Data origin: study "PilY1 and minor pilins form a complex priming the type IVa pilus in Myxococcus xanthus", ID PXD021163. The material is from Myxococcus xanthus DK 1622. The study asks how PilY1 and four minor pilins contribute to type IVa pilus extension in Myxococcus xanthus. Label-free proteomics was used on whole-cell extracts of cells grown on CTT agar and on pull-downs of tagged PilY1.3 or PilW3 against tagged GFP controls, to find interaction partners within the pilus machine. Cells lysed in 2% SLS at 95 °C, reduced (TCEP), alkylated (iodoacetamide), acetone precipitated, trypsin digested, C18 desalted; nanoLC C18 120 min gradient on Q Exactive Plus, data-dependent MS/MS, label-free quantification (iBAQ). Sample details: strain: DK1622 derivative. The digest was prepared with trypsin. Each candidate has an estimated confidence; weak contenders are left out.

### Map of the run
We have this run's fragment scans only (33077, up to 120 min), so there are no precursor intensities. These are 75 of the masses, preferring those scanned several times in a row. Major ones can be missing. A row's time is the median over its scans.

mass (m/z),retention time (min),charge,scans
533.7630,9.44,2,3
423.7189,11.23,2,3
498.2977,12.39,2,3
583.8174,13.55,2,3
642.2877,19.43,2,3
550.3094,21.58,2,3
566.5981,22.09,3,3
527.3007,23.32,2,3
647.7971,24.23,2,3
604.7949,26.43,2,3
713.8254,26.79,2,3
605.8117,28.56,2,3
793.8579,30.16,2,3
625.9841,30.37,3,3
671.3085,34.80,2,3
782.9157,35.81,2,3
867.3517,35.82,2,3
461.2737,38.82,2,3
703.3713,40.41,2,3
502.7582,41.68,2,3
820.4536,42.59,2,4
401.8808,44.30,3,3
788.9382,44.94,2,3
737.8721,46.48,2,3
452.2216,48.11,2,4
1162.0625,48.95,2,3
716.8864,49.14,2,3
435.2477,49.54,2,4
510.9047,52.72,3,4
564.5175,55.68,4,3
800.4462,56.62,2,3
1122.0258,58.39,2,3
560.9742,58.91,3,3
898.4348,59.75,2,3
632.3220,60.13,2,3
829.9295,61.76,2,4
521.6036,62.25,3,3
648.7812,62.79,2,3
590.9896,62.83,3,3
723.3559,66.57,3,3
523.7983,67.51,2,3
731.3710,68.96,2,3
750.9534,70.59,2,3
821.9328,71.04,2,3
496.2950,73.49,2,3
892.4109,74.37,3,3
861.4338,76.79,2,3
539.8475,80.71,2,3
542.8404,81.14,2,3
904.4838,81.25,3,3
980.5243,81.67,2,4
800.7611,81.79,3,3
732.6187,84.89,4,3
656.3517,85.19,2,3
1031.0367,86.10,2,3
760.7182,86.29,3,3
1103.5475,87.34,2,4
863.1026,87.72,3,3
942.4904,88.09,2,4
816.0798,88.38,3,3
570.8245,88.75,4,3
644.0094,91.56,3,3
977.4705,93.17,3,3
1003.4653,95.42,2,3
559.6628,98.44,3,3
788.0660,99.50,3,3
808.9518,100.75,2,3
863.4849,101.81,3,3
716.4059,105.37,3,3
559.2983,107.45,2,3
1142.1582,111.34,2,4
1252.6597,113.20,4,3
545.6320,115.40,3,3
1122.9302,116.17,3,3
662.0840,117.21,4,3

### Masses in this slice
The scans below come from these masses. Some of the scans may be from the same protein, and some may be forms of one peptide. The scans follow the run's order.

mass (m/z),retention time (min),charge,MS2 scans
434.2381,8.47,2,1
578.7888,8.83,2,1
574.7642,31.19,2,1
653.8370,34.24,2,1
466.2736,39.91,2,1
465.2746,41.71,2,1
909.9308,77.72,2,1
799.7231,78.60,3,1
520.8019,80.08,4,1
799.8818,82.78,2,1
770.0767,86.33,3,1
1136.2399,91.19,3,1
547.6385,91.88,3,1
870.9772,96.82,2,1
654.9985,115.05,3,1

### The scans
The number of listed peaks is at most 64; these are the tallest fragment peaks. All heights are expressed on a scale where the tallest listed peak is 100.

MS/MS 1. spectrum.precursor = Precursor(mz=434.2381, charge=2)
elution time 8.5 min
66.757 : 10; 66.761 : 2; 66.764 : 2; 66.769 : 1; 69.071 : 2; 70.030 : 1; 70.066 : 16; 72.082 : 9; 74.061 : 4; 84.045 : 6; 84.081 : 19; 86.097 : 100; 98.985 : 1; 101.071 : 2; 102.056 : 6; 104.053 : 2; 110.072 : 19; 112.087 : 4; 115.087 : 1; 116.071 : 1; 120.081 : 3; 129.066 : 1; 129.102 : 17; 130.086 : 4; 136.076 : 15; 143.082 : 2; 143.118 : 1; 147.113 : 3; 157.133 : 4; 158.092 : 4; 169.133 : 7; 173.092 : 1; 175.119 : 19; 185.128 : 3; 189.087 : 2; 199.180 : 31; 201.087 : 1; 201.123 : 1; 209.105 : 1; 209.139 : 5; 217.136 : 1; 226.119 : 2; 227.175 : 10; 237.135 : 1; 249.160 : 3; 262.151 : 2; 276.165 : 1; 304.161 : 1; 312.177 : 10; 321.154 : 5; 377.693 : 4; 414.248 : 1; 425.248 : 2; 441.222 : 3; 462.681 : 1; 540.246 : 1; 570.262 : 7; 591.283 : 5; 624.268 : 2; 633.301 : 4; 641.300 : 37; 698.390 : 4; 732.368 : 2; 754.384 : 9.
What it could be:
1. ILAEEHR (prob. 0.99)
Protein: Phosphoribosylglycinamide formyltransferase (purN, Q1D8V6)
Assigned peaks:
mz,ion
86.097,immonium L/I
641.300,y5
199.180,a2
175.119,y1
110.072,immonium H
227.175,b2
312.177,y2
754.384,y6
570.262,y4
102.056,immonium E
84.045,immonium E-18
321.154,y5^2+
157.133,int(LA-28)
158.092,y1-17
112.087,immonium R-17
377.693,y6^2+
185.128,int(LA)
441.222,y3
624.268,y5-17
201.087,int(AE)
173.092,int(AE-28)

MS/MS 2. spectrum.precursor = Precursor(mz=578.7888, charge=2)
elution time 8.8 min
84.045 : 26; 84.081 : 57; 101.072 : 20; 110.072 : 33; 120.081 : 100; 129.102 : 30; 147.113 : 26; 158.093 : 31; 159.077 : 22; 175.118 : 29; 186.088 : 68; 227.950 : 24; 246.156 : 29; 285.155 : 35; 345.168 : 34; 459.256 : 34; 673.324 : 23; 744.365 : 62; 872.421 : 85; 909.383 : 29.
What it could be:
1. NAVQASPEGQR (prob. 0.99)
Protein: histidine kinase (MXAN_4197, Q1D4Q1)
Assigned peaks:
mz,ion
872.421,y8
186.088,b2
744.365,y7
285.155,b3
158.093,a2
175.118,y1
84.045,immonium E-18
673.324,y6
159.077,int(AS)
101.072,immonium Q

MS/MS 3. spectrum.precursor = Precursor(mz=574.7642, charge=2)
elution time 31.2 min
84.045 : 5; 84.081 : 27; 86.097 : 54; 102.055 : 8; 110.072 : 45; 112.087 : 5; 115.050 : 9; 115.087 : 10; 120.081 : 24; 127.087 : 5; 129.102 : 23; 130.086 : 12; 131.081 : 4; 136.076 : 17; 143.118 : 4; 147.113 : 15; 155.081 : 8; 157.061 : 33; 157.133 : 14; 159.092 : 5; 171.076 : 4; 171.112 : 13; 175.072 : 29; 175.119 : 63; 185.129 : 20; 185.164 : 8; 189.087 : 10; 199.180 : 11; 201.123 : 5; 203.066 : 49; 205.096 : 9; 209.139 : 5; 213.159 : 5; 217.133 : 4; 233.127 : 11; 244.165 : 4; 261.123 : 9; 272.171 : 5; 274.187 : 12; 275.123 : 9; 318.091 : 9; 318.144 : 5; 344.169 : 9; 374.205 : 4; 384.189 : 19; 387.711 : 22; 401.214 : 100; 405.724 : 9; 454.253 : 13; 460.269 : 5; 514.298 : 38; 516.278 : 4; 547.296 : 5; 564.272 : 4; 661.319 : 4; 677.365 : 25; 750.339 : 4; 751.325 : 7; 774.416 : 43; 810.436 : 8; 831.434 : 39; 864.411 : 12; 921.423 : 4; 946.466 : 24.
What it could be:
1. SDDGPYLPER (prob. 0.99)
Protein: Serine/threonine kinase family protein (MXAN_0018, Q1DGC2)
Assigned peaks:
mz,ion
401.214,y3
175.119,y1
86.097,immonium L/I
203.066,b2
774.416,y6
831.434,y7
514.298,y4
175.072,a2
677.365,y5
946.466,y8
387.711,y6^2+
384.189,y3-17
136.076,immonium Y
233.127,int(PY-28)
318.091,b3
261.123,int(PY)
155.081,int(GP)
102.055,immonium E
318.144,int(GPY)
112.087,immonium R-17
127.087,int(GP-28)
84.045,immonium E-18
374.205,int(PYL)

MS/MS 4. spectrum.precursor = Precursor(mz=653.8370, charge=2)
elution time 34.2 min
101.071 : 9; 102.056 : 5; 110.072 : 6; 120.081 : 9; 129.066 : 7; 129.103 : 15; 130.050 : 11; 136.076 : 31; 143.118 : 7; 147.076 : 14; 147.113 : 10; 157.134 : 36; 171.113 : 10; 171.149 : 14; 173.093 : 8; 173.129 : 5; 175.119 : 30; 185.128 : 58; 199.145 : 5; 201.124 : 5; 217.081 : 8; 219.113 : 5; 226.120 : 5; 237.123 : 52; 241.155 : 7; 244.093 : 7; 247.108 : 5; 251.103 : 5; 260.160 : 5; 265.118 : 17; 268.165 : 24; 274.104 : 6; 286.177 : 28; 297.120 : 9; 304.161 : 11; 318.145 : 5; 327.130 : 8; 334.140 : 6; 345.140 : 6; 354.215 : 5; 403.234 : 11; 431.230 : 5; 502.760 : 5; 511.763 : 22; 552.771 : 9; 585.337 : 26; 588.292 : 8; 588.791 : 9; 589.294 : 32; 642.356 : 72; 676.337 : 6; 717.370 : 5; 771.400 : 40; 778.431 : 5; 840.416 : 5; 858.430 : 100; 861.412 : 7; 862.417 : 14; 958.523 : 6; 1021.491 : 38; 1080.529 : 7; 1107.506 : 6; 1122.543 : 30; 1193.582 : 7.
What it could be:
1. LATYSEGPAIER (prob. 0.99)
Protein: DNA-directed DNA polymerase (holA, Q1D8K5)
Assigned peaks:
mz,ion
858.430,y8
642.356,y6
185.128,b2
237.123,int(TY-28)
771.400,y7
1021.491,y9
157.134,a2
136.076,immonium Y
175.119,y1
1122.543,y10
286.177,b3
585.337,y5
268.165,b3-18
265.118,int(TY)
304.161,y2
588.791,y11-18^2+ M+1
552.771,y10-18^2+
588.292,y11-18^2+
217.081,int(SE)
173.093,int(AT)
1193.582,y11
274.104,int(SEG)
226.120,int(GPA)
247.108,int(TY-18)
251.103,int(YS)
102.056,immonium E
840.416,y8-18
431.230,b4-18

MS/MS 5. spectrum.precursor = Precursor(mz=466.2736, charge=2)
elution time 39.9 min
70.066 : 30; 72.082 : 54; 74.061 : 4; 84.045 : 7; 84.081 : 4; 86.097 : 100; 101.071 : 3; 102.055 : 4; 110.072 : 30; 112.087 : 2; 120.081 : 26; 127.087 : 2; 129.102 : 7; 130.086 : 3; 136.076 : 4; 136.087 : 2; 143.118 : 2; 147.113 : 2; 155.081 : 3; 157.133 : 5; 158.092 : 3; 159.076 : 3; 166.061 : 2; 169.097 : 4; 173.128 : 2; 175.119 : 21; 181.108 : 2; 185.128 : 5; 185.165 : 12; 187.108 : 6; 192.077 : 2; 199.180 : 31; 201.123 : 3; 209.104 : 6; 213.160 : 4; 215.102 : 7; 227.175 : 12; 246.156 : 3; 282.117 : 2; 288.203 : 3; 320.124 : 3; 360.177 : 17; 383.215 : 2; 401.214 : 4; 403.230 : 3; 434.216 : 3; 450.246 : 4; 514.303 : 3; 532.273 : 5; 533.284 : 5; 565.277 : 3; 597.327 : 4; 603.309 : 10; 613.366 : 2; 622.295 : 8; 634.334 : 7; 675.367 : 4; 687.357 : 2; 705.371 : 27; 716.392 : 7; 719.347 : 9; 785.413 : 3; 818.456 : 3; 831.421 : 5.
What it could be:
1. LLATVC[Carbamidomethyl]VR (prob. 0.99)
Protein: DNA-directed DNA polymerase (holA, Q1D8K5)
Assigned peaks:
mz,ion
86.097,immonium L/I
72.082,immonium V
199.180,a2
705.371,y6
175.119,y1
227.175,b2
634.334,y5
533.284,y4
157.133,int(LA-28)
185.128,int(LA)
401.214,y7-17^2+
74.061,immonium T
818.456,y7
434.216,y3
158.092,y1-17
201.123,int(TV)
173.128,int(TV-28)
112.087,immonium R-17
687.357,y6-18
Likely co-fragmented peptide: VDLAEIDR (2+), giving b2 215.102, y3 403.230, y4 532.273, y5 603.309, y6 716.392, y7 831.421

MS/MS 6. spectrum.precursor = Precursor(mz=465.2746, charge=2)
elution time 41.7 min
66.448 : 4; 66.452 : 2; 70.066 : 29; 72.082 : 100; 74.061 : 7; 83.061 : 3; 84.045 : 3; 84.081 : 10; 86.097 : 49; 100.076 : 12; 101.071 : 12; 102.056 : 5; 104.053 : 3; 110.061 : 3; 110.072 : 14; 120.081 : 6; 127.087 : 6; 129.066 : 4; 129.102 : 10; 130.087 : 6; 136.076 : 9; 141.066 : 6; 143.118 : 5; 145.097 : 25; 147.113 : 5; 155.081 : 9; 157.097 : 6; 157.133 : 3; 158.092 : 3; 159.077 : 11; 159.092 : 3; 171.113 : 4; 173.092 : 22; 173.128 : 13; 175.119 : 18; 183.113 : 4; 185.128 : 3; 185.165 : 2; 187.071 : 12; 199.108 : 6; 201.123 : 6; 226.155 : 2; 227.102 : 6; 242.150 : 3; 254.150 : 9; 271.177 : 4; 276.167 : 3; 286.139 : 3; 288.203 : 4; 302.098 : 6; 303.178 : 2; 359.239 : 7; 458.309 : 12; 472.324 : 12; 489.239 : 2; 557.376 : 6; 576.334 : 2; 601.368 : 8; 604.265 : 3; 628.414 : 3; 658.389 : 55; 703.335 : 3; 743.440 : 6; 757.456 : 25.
What it could be:
1. ATVGELALR (prob. 0.99)
Protein: Phosphoribosylglycinamide formyltransferase (purN, Q1D8V6)
Assigned peaks:
mz,ion
72.082,immonium V
658.389,y6
86.097,immonium L/I
757.456,y7
145.097,a2
173.092,b2
175.119,y1
173.128,int(TV-28)
187.071,int(GE)
472.324,y4
159.077,int(GE-28)
129.102,int(VG-28)
155.081,b2-18
254.150,b3-18
601.368,y5
74.061,immonium T
359.239,y3
201.123,int(TV)
157.097,int(VG)
102.056,immonium E
288.203,y2
183.113,int(TV-18)
271.177,y2-17
84.045,immonium E-18
157.133,int(LA-28)
158.092,y1-17
286.139,int(VGE)
185.128,int(LA)

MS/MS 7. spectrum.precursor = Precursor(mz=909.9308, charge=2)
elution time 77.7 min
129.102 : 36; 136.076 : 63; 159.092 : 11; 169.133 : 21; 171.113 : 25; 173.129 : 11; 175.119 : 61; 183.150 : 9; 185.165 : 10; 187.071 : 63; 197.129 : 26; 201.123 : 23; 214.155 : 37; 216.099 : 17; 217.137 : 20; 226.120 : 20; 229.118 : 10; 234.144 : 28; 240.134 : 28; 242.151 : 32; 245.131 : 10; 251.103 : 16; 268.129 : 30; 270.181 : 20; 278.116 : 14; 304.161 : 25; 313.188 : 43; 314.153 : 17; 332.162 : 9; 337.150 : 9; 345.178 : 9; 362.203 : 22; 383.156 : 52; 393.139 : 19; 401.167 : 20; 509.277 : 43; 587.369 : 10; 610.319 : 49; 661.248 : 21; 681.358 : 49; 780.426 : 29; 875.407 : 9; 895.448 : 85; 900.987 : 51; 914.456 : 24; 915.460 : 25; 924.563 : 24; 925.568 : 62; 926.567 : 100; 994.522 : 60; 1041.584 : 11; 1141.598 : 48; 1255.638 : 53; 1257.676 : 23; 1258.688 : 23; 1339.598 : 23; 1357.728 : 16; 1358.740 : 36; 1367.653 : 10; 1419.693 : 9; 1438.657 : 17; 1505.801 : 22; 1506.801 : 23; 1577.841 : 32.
What it could be:
1. EGVDYNFVDVATFQSK (prob. 0.99)
Protein: Guanylate kinase (gmk, Q1D3A6)
Assigned peaks:
mz,ion
895.448,y8
187.071,b2
136.076,immonium Y
994.522,y9
1255.638,y11
383.156,b4-18
681.358,y6
610.319,y5
1141.598,y10
509.277,y4
129.102,y1-18
268.129,b3-18
780.426,y7
234.144,y2
362.203,y3
661.248,b6-17
401.167,b4
393.139,int(DYN)
345.178,y3-17

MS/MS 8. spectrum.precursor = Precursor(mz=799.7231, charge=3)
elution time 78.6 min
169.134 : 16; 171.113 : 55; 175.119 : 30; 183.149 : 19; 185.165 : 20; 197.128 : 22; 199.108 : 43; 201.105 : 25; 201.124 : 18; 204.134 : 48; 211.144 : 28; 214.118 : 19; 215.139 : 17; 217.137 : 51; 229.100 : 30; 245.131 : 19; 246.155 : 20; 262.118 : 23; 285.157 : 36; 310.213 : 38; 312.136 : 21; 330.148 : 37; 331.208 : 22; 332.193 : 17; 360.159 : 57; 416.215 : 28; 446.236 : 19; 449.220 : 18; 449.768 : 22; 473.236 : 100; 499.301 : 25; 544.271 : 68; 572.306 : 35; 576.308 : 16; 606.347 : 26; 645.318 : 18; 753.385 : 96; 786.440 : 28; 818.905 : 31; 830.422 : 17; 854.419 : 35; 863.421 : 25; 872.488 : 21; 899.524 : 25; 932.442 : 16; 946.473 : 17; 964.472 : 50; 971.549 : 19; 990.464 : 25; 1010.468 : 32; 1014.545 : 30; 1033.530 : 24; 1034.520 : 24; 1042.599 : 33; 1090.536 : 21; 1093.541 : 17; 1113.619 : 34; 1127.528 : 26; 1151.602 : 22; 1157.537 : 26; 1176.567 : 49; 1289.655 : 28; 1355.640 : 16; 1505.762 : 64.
What it could be:
1. TPMFNVAMPAGEHDLTIVGPDGK (prob. 0.99)
Protein: Serine/threonine kinase family protein (MXAN_0018, Q1DGC2)
Assigned peaks:
mz,ion
473.236,y5
753.385,y15^2+
1505.762,y15
171.113,a2
204.134,y2
199.108,b2
330.148,b3
285.157,int(NVA)
854.419,y17^2+
572.306,y6
818.905,y16^2+
1014.545,y10
786.440,y8
416.215,y4
899.524,y9
1034.520,y20^2+
1151.602,y11
312.136,b3-18
576.308,y11^2+

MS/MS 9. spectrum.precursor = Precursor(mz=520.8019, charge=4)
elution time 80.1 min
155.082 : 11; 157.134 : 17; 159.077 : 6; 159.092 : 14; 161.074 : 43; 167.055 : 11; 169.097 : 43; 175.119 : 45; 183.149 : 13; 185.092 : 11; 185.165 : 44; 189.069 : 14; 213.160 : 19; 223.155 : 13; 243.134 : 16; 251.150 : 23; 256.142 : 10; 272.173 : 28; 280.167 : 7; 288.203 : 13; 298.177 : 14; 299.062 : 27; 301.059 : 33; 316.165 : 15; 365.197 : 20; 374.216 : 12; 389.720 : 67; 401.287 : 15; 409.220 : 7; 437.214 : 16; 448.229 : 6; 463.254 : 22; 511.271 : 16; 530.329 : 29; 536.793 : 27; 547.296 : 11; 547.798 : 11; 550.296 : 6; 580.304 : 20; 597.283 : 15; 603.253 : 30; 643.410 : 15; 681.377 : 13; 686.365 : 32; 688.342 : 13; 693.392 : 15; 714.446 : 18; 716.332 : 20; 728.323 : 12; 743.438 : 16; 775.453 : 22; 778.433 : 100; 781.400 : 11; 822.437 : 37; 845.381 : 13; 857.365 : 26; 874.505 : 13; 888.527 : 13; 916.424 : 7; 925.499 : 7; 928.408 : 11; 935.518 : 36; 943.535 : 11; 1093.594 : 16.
What it could be:
1. VLNIHPSLLPAFPGLHAQR (prob. 0.99)
Protein: Phosphoribosylglycinamide formyltransferase (purN, Q1D8V6)
Assigned peaks:
mz,ion
778.433,y7
389.720,y7^2+
175.119,y1
185.165,a2
463.254,y8^2+
365.197,y10^3+
213.160,b2
511.271,y4
1093.594,y10
316.165,int(PAF)
298.177,int(PSL)
681.377,y6
874.505,b8
374.216,y3
547.798,y10^2+ M+1
547.296,y10^2+
256.142,y4^2+
925.499,y8
280.167,b5-18^2+
Likely co-fragmented peptide: RMEEGLEALELLR (3+), giving y2 288.203, y3 401.287, y4 530.329, b5 603.253, y5 643.410, b7 845.381, b8 916.424

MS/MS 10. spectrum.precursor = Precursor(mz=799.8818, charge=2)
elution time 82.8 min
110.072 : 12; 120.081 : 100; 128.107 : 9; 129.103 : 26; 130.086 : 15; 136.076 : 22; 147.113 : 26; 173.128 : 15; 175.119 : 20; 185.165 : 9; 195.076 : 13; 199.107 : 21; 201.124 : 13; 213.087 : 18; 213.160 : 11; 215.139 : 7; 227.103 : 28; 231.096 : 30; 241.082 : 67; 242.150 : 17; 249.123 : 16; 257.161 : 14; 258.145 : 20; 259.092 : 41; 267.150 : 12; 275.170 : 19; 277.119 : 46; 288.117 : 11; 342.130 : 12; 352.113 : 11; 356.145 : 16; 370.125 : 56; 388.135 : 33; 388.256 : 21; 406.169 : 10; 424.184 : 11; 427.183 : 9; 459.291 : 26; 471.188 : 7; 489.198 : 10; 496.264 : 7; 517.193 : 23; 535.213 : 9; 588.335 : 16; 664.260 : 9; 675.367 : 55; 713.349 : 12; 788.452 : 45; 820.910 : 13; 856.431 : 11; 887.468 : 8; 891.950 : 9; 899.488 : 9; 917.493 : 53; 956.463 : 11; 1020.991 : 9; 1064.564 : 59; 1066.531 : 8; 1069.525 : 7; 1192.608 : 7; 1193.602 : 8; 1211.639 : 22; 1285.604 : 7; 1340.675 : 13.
What it could be:
1. EEEFFELSEALQK (prob. 0.99)
Protein: DNA-directed DNA polymerase (holA, Q1D8K5)
Assigned peaks:
mz,ion
120.081,immonium F
241.082,b2-18
1064.564,y9
370.125,b3-18
675.367,y6
917.493,y8
277.119,int(EF)
788.452,y7
259.092,b2
388.135,b3
231.096,a2
459.291,y4
147.113,y1
129.103,y1-18
517.193,b4-18
1211.639,y10
388.256,y3
258.145,y2-17
275.170,y2
242.150,int(LQ)
588.335,y5
249.123,int(EF-28)
130.086,y1-17
173.128,int(LS-28)
257.161,y2-18
201.124,int(LS)
1340.675,y11
288.117,int(SEA)
424.184,int(EFF)
664.260,b5-18
899.488,y8-18

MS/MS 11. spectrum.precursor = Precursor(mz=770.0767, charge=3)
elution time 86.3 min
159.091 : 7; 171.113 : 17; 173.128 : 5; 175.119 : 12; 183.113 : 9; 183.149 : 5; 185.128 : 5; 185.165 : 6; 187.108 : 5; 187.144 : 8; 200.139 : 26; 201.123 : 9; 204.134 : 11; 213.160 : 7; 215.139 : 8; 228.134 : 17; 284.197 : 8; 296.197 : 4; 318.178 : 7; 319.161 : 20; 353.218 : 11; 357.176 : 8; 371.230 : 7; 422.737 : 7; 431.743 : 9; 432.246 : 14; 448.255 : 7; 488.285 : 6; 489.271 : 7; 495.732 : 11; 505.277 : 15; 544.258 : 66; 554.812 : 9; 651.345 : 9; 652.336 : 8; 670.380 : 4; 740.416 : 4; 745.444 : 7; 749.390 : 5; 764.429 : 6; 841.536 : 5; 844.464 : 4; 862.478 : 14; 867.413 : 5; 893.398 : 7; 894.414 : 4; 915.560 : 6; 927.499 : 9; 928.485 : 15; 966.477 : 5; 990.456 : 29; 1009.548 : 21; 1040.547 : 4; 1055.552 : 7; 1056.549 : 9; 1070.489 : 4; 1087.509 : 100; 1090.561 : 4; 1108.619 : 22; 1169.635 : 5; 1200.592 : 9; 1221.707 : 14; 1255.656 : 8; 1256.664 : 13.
What it could be:
1. KHPDAVTIFVLPPSMEELER (prob. 0.90)
Protein: Guanylate kinase (gmk, Q1D3A6)
Assigned peaks:
mz,ion
1087.509,y9
544.258,y9^2+
990.456,y8
1108.619,b10
1009.548,b9
171.113,int(AV)
505.277,b9^2+
1221.707,b11
862.478,b8
175.119,y1
495.732,y8^2+
201.123,int(VT)
554.812,b10^2+
183.113,int(VT-18)
431.743,b8^2+
1200.592,y10
187.144,int(TI-28)
215.139,int(TI)
422.737,b8-18^2+
893.398,y7
213.160,int(VL)
185.165,int(VL-28)
749.390,b7
173.128,int(VT-28)
844.464,b8-18
1070.489,y9-17
1090.561,y19^2+

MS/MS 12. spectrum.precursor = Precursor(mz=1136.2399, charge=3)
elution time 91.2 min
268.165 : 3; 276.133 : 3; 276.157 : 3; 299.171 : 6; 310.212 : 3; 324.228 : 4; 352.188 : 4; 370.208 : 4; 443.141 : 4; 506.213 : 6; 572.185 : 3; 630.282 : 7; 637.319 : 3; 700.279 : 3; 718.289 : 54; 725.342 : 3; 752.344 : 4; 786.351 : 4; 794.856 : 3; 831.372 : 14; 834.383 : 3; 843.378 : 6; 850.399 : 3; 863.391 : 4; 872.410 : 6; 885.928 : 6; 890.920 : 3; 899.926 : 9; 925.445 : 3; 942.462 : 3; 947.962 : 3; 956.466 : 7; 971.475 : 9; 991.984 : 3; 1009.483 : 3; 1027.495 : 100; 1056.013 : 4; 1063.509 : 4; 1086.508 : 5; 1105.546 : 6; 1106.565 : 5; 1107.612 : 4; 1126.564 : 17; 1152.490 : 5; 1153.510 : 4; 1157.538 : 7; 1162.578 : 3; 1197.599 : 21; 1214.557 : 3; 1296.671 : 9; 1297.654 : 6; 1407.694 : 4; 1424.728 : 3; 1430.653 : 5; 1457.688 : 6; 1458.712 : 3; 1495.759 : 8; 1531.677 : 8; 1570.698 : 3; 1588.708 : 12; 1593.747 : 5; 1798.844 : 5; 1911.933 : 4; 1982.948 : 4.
What it could be:
1. VAGC[Carbamidomethyl]TVHFVDAGTDTGPIIAQVAVPVLPDDDEK (prob. 0.90)
Protein: Phosphoribosylglycinamide formyltransferase (purN, Q1D8V6)
Assigned peaks:
mz,ion
1027.495,y9
718.289,y6
1197.599,y11
1126.564,y10
831.372,y7
1588.708,b16
1296.671,y12
971.475,b9
899.926,b18^2+
1495.759,y14
1531.677,b15
956.466,b19^2+
1157.538,b11
299.171,int(AQV)
843.378,b17^2+
872.410,b8
506.213,y4
1105.546,b22^2+
1798.844,b18
1086.508,b10
1430.653,b14
1056.013,b21^2+
324.228,int(PII)
1982.948,b20
1407.694,y13-17
443.141,int(PDDD)
1911.933,b19
370.208,int(AQVA)
572.185,int(PDDDE)
1424.728,y13
890.920,b18-18^2+
637.319,int(PVLPDD)
725.342,b7
794.856,b16^2+
700.279,y6-18
1214.557,b12
1570.698,b16-18
1009.483,y9-18
991.984,b20^2+
834.383,b17-18^2+
310.212,int(PVL)
276.157,y2
268.165,int(GPI)

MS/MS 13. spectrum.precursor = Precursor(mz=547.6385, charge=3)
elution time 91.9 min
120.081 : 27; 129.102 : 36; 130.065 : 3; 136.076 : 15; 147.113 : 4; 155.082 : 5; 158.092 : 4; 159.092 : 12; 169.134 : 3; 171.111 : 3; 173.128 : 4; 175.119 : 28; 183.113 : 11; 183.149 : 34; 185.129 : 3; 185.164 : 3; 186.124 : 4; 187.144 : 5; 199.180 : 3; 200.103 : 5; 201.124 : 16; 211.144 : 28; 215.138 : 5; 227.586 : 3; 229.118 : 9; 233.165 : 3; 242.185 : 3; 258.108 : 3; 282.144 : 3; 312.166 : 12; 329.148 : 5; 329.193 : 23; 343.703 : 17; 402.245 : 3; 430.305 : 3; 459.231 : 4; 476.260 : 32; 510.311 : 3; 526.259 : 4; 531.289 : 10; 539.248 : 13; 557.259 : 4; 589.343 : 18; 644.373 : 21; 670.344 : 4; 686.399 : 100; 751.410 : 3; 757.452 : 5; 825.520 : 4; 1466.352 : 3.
What it could be:
1. EVAQELATLPLFPGR (prob. 0.99)
Protein: DNA-directed DNA polymerase (holA, Q1D8K5)
Assigned peaks:
mz,ion
686.399,y6
183.149,int(LP-28)
476.260,y4
175.119,y1
211.144,int(LP)
120.081,immonium F
329.193,y3
589.343,y5
343.703,y6^2+
201.124,a2
539.248,b5-18
312.166,y3-17
229.118,b2
200.103,int(AQ)
329.148,int(AQE)
187.144,int(TL-28)
155.082,int(PG)
215.138,int(TL)
670.344,b6
557.259,b5
158.092,y1-17
459.231,y4-17
282.144,b3-18
171.111,int(VA)
185.129,int(LA)
258.108,int(QE)

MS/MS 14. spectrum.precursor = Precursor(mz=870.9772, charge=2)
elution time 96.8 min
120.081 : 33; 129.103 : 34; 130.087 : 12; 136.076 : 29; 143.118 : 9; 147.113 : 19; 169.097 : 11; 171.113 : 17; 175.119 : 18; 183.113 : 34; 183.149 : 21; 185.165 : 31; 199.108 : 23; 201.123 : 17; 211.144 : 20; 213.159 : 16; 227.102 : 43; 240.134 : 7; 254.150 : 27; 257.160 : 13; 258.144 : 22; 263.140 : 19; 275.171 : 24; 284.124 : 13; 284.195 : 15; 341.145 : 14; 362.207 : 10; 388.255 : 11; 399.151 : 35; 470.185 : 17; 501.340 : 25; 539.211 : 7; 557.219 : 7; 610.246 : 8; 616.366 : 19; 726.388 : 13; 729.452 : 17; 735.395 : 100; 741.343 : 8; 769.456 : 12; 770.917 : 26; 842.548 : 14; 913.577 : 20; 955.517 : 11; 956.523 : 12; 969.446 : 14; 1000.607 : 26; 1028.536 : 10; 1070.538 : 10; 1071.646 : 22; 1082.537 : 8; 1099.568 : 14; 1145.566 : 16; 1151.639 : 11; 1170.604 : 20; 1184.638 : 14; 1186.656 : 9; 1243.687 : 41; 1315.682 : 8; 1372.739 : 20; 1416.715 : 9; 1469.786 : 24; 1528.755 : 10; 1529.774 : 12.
What it could be:
1. ISAPEGDASALLDLIQK (prob. 0.90)
Protein: DNA-directed DNA polymerase (holA, Q1D8K5)
Assigned peaks:
mz,ion
735.395,y14^2+
227.102,int(PE)
1243.687,y12
399.151,int(PEGD)
129.103,y1-18
183.113,b2-18
254.150,b3-18
770.917,y15^2+
1000.607,y9
501.340,y4
275.171,y2
1469.786,y14
199.108,int(PE-28)
1071.646,y10
258.144,y2-17
1372.739,y13
913.577,y8
616.366,y5
147.113,y1
201.123,b2
729.452,y6
842.548,y7
257.160,y2-18
284.124,int(PEG)
726.388,y14-18^2+
130.087,y1-17
388.255,y3
169.097,int(AP)
1186.656,y11
741.343,b8
557.219,int(PEGDAS)

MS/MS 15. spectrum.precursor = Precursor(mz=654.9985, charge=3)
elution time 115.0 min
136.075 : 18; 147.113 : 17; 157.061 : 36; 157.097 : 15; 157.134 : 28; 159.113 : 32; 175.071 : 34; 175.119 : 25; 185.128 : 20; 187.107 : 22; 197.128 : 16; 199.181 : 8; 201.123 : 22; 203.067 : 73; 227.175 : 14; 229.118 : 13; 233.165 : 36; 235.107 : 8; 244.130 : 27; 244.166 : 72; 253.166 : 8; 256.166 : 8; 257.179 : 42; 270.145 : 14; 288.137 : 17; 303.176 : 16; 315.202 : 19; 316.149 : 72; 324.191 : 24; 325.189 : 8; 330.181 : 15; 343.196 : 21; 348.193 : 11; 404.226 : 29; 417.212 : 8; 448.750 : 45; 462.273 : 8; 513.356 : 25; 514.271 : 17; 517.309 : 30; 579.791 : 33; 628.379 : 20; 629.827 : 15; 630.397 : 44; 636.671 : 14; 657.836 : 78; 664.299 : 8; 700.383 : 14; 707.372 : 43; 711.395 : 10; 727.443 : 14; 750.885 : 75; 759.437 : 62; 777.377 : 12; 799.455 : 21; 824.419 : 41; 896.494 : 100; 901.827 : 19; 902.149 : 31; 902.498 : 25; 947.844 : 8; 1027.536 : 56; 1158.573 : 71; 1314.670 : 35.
What it could be:
1. SDLFSVGVMMHELITGAR (prob. 0.99)
Protein: Serine/threonine kinase family protein (MXAN_0018, Q1DGC2)
Assigned peaks:
mz,ion
896.494,y8
657.836,y12^2+
750.885,y14^2+
203.067,b2
316.149,b3
1158.573,y10
759.437,y7
1027.536,y9
448.750,y8^2+
630.397,y6
707.372,y13^2+
824.419,y15^2+
1314.670,y12
175.071,a2
579.791,y10^2+
159.113,int(SV-28)
517.309,y5
404.226,y4
244.130,int(SVG)
175.119,y1
187.107,int(SV)
201.123,int(DL-28)
343.196,int(SVGV)
288.137,int(GVM)
514.271,y9^2+
303.176,y3
330.181,int(LFS-18)
157.097,int(VG)
227.175,int(LI)
229.118,int(DL)
348.193,int(LFS)
256.166,int(VGV)
235.107,int(FS)
199.181,int(LI-28)

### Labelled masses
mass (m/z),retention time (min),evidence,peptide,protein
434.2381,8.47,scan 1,ILAEEHR,purN
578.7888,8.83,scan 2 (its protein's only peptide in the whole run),NAVQASPEGQR,histidine kinase (Q1D4Q1) (rests on one peptide)
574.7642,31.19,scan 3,SDDGPYLPER,Serine/threonine kinase family protein (Q1DGC2)
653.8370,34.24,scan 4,LATYSEGPAIER,holA
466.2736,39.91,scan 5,LLATVC[Carbamidomethyl]VR,holA
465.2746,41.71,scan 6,ATVGELALR,purN
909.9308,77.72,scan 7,EGVDYNFVDVATFQSK,gmk
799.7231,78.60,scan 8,TPMFNVAMPAGEHDLTIVGPDGK,Serine/threonine kinase family protein (Q1DGC2)
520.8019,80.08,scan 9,VLNIHPSLLPAFPGLHAQR,purN
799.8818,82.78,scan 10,EEEFFELSEALQK,holA
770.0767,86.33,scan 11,KHPDAVTIFVLPPSMEELER,gmk
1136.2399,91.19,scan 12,VAGC[Carbamidomethyl]TVHFVDAGTDTGPIIAQVAVPVLPDDDEK,purN
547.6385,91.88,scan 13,EVAQELATLPLFPGR,holA
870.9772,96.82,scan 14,ISAPEGDASALLDLIQK,holA
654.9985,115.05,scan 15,SDLFSVGVMMHELITGAR,Serine/threonine kinase family protein (Q1DGC2)

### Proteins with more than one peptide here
- Scans 1, 6, 9 and 12: 4 peptides of Phosphoribosylglycinamide formyltransferase (purN, Q1D8V6). These scans cover residues 109-127, 136-168, 174-180 and 207-215 of its 224 residues.
- Scans 3, 8 and 15: 3 peptides of Serine/threonine kinase family protein (MXAN_0018, Q1DGC2). These scans cover residues 220-237, 350-359 and 522-544 of its 570 residues.
- Scans 4, 5, 10, 13 and 14: 5 peptides of DNA-directed DNA polymerase (holA, Q1D8K5). These scans cover residues 62-76, 171-187, 273-284, 296-308 and 431-438 of its 444 residues.
- Scans 7 and 11: 2 peptides of Guanylate kinase (gmk, Q1D3A6). These scans cover residues 54-69 and 118-137 of its 209 residues.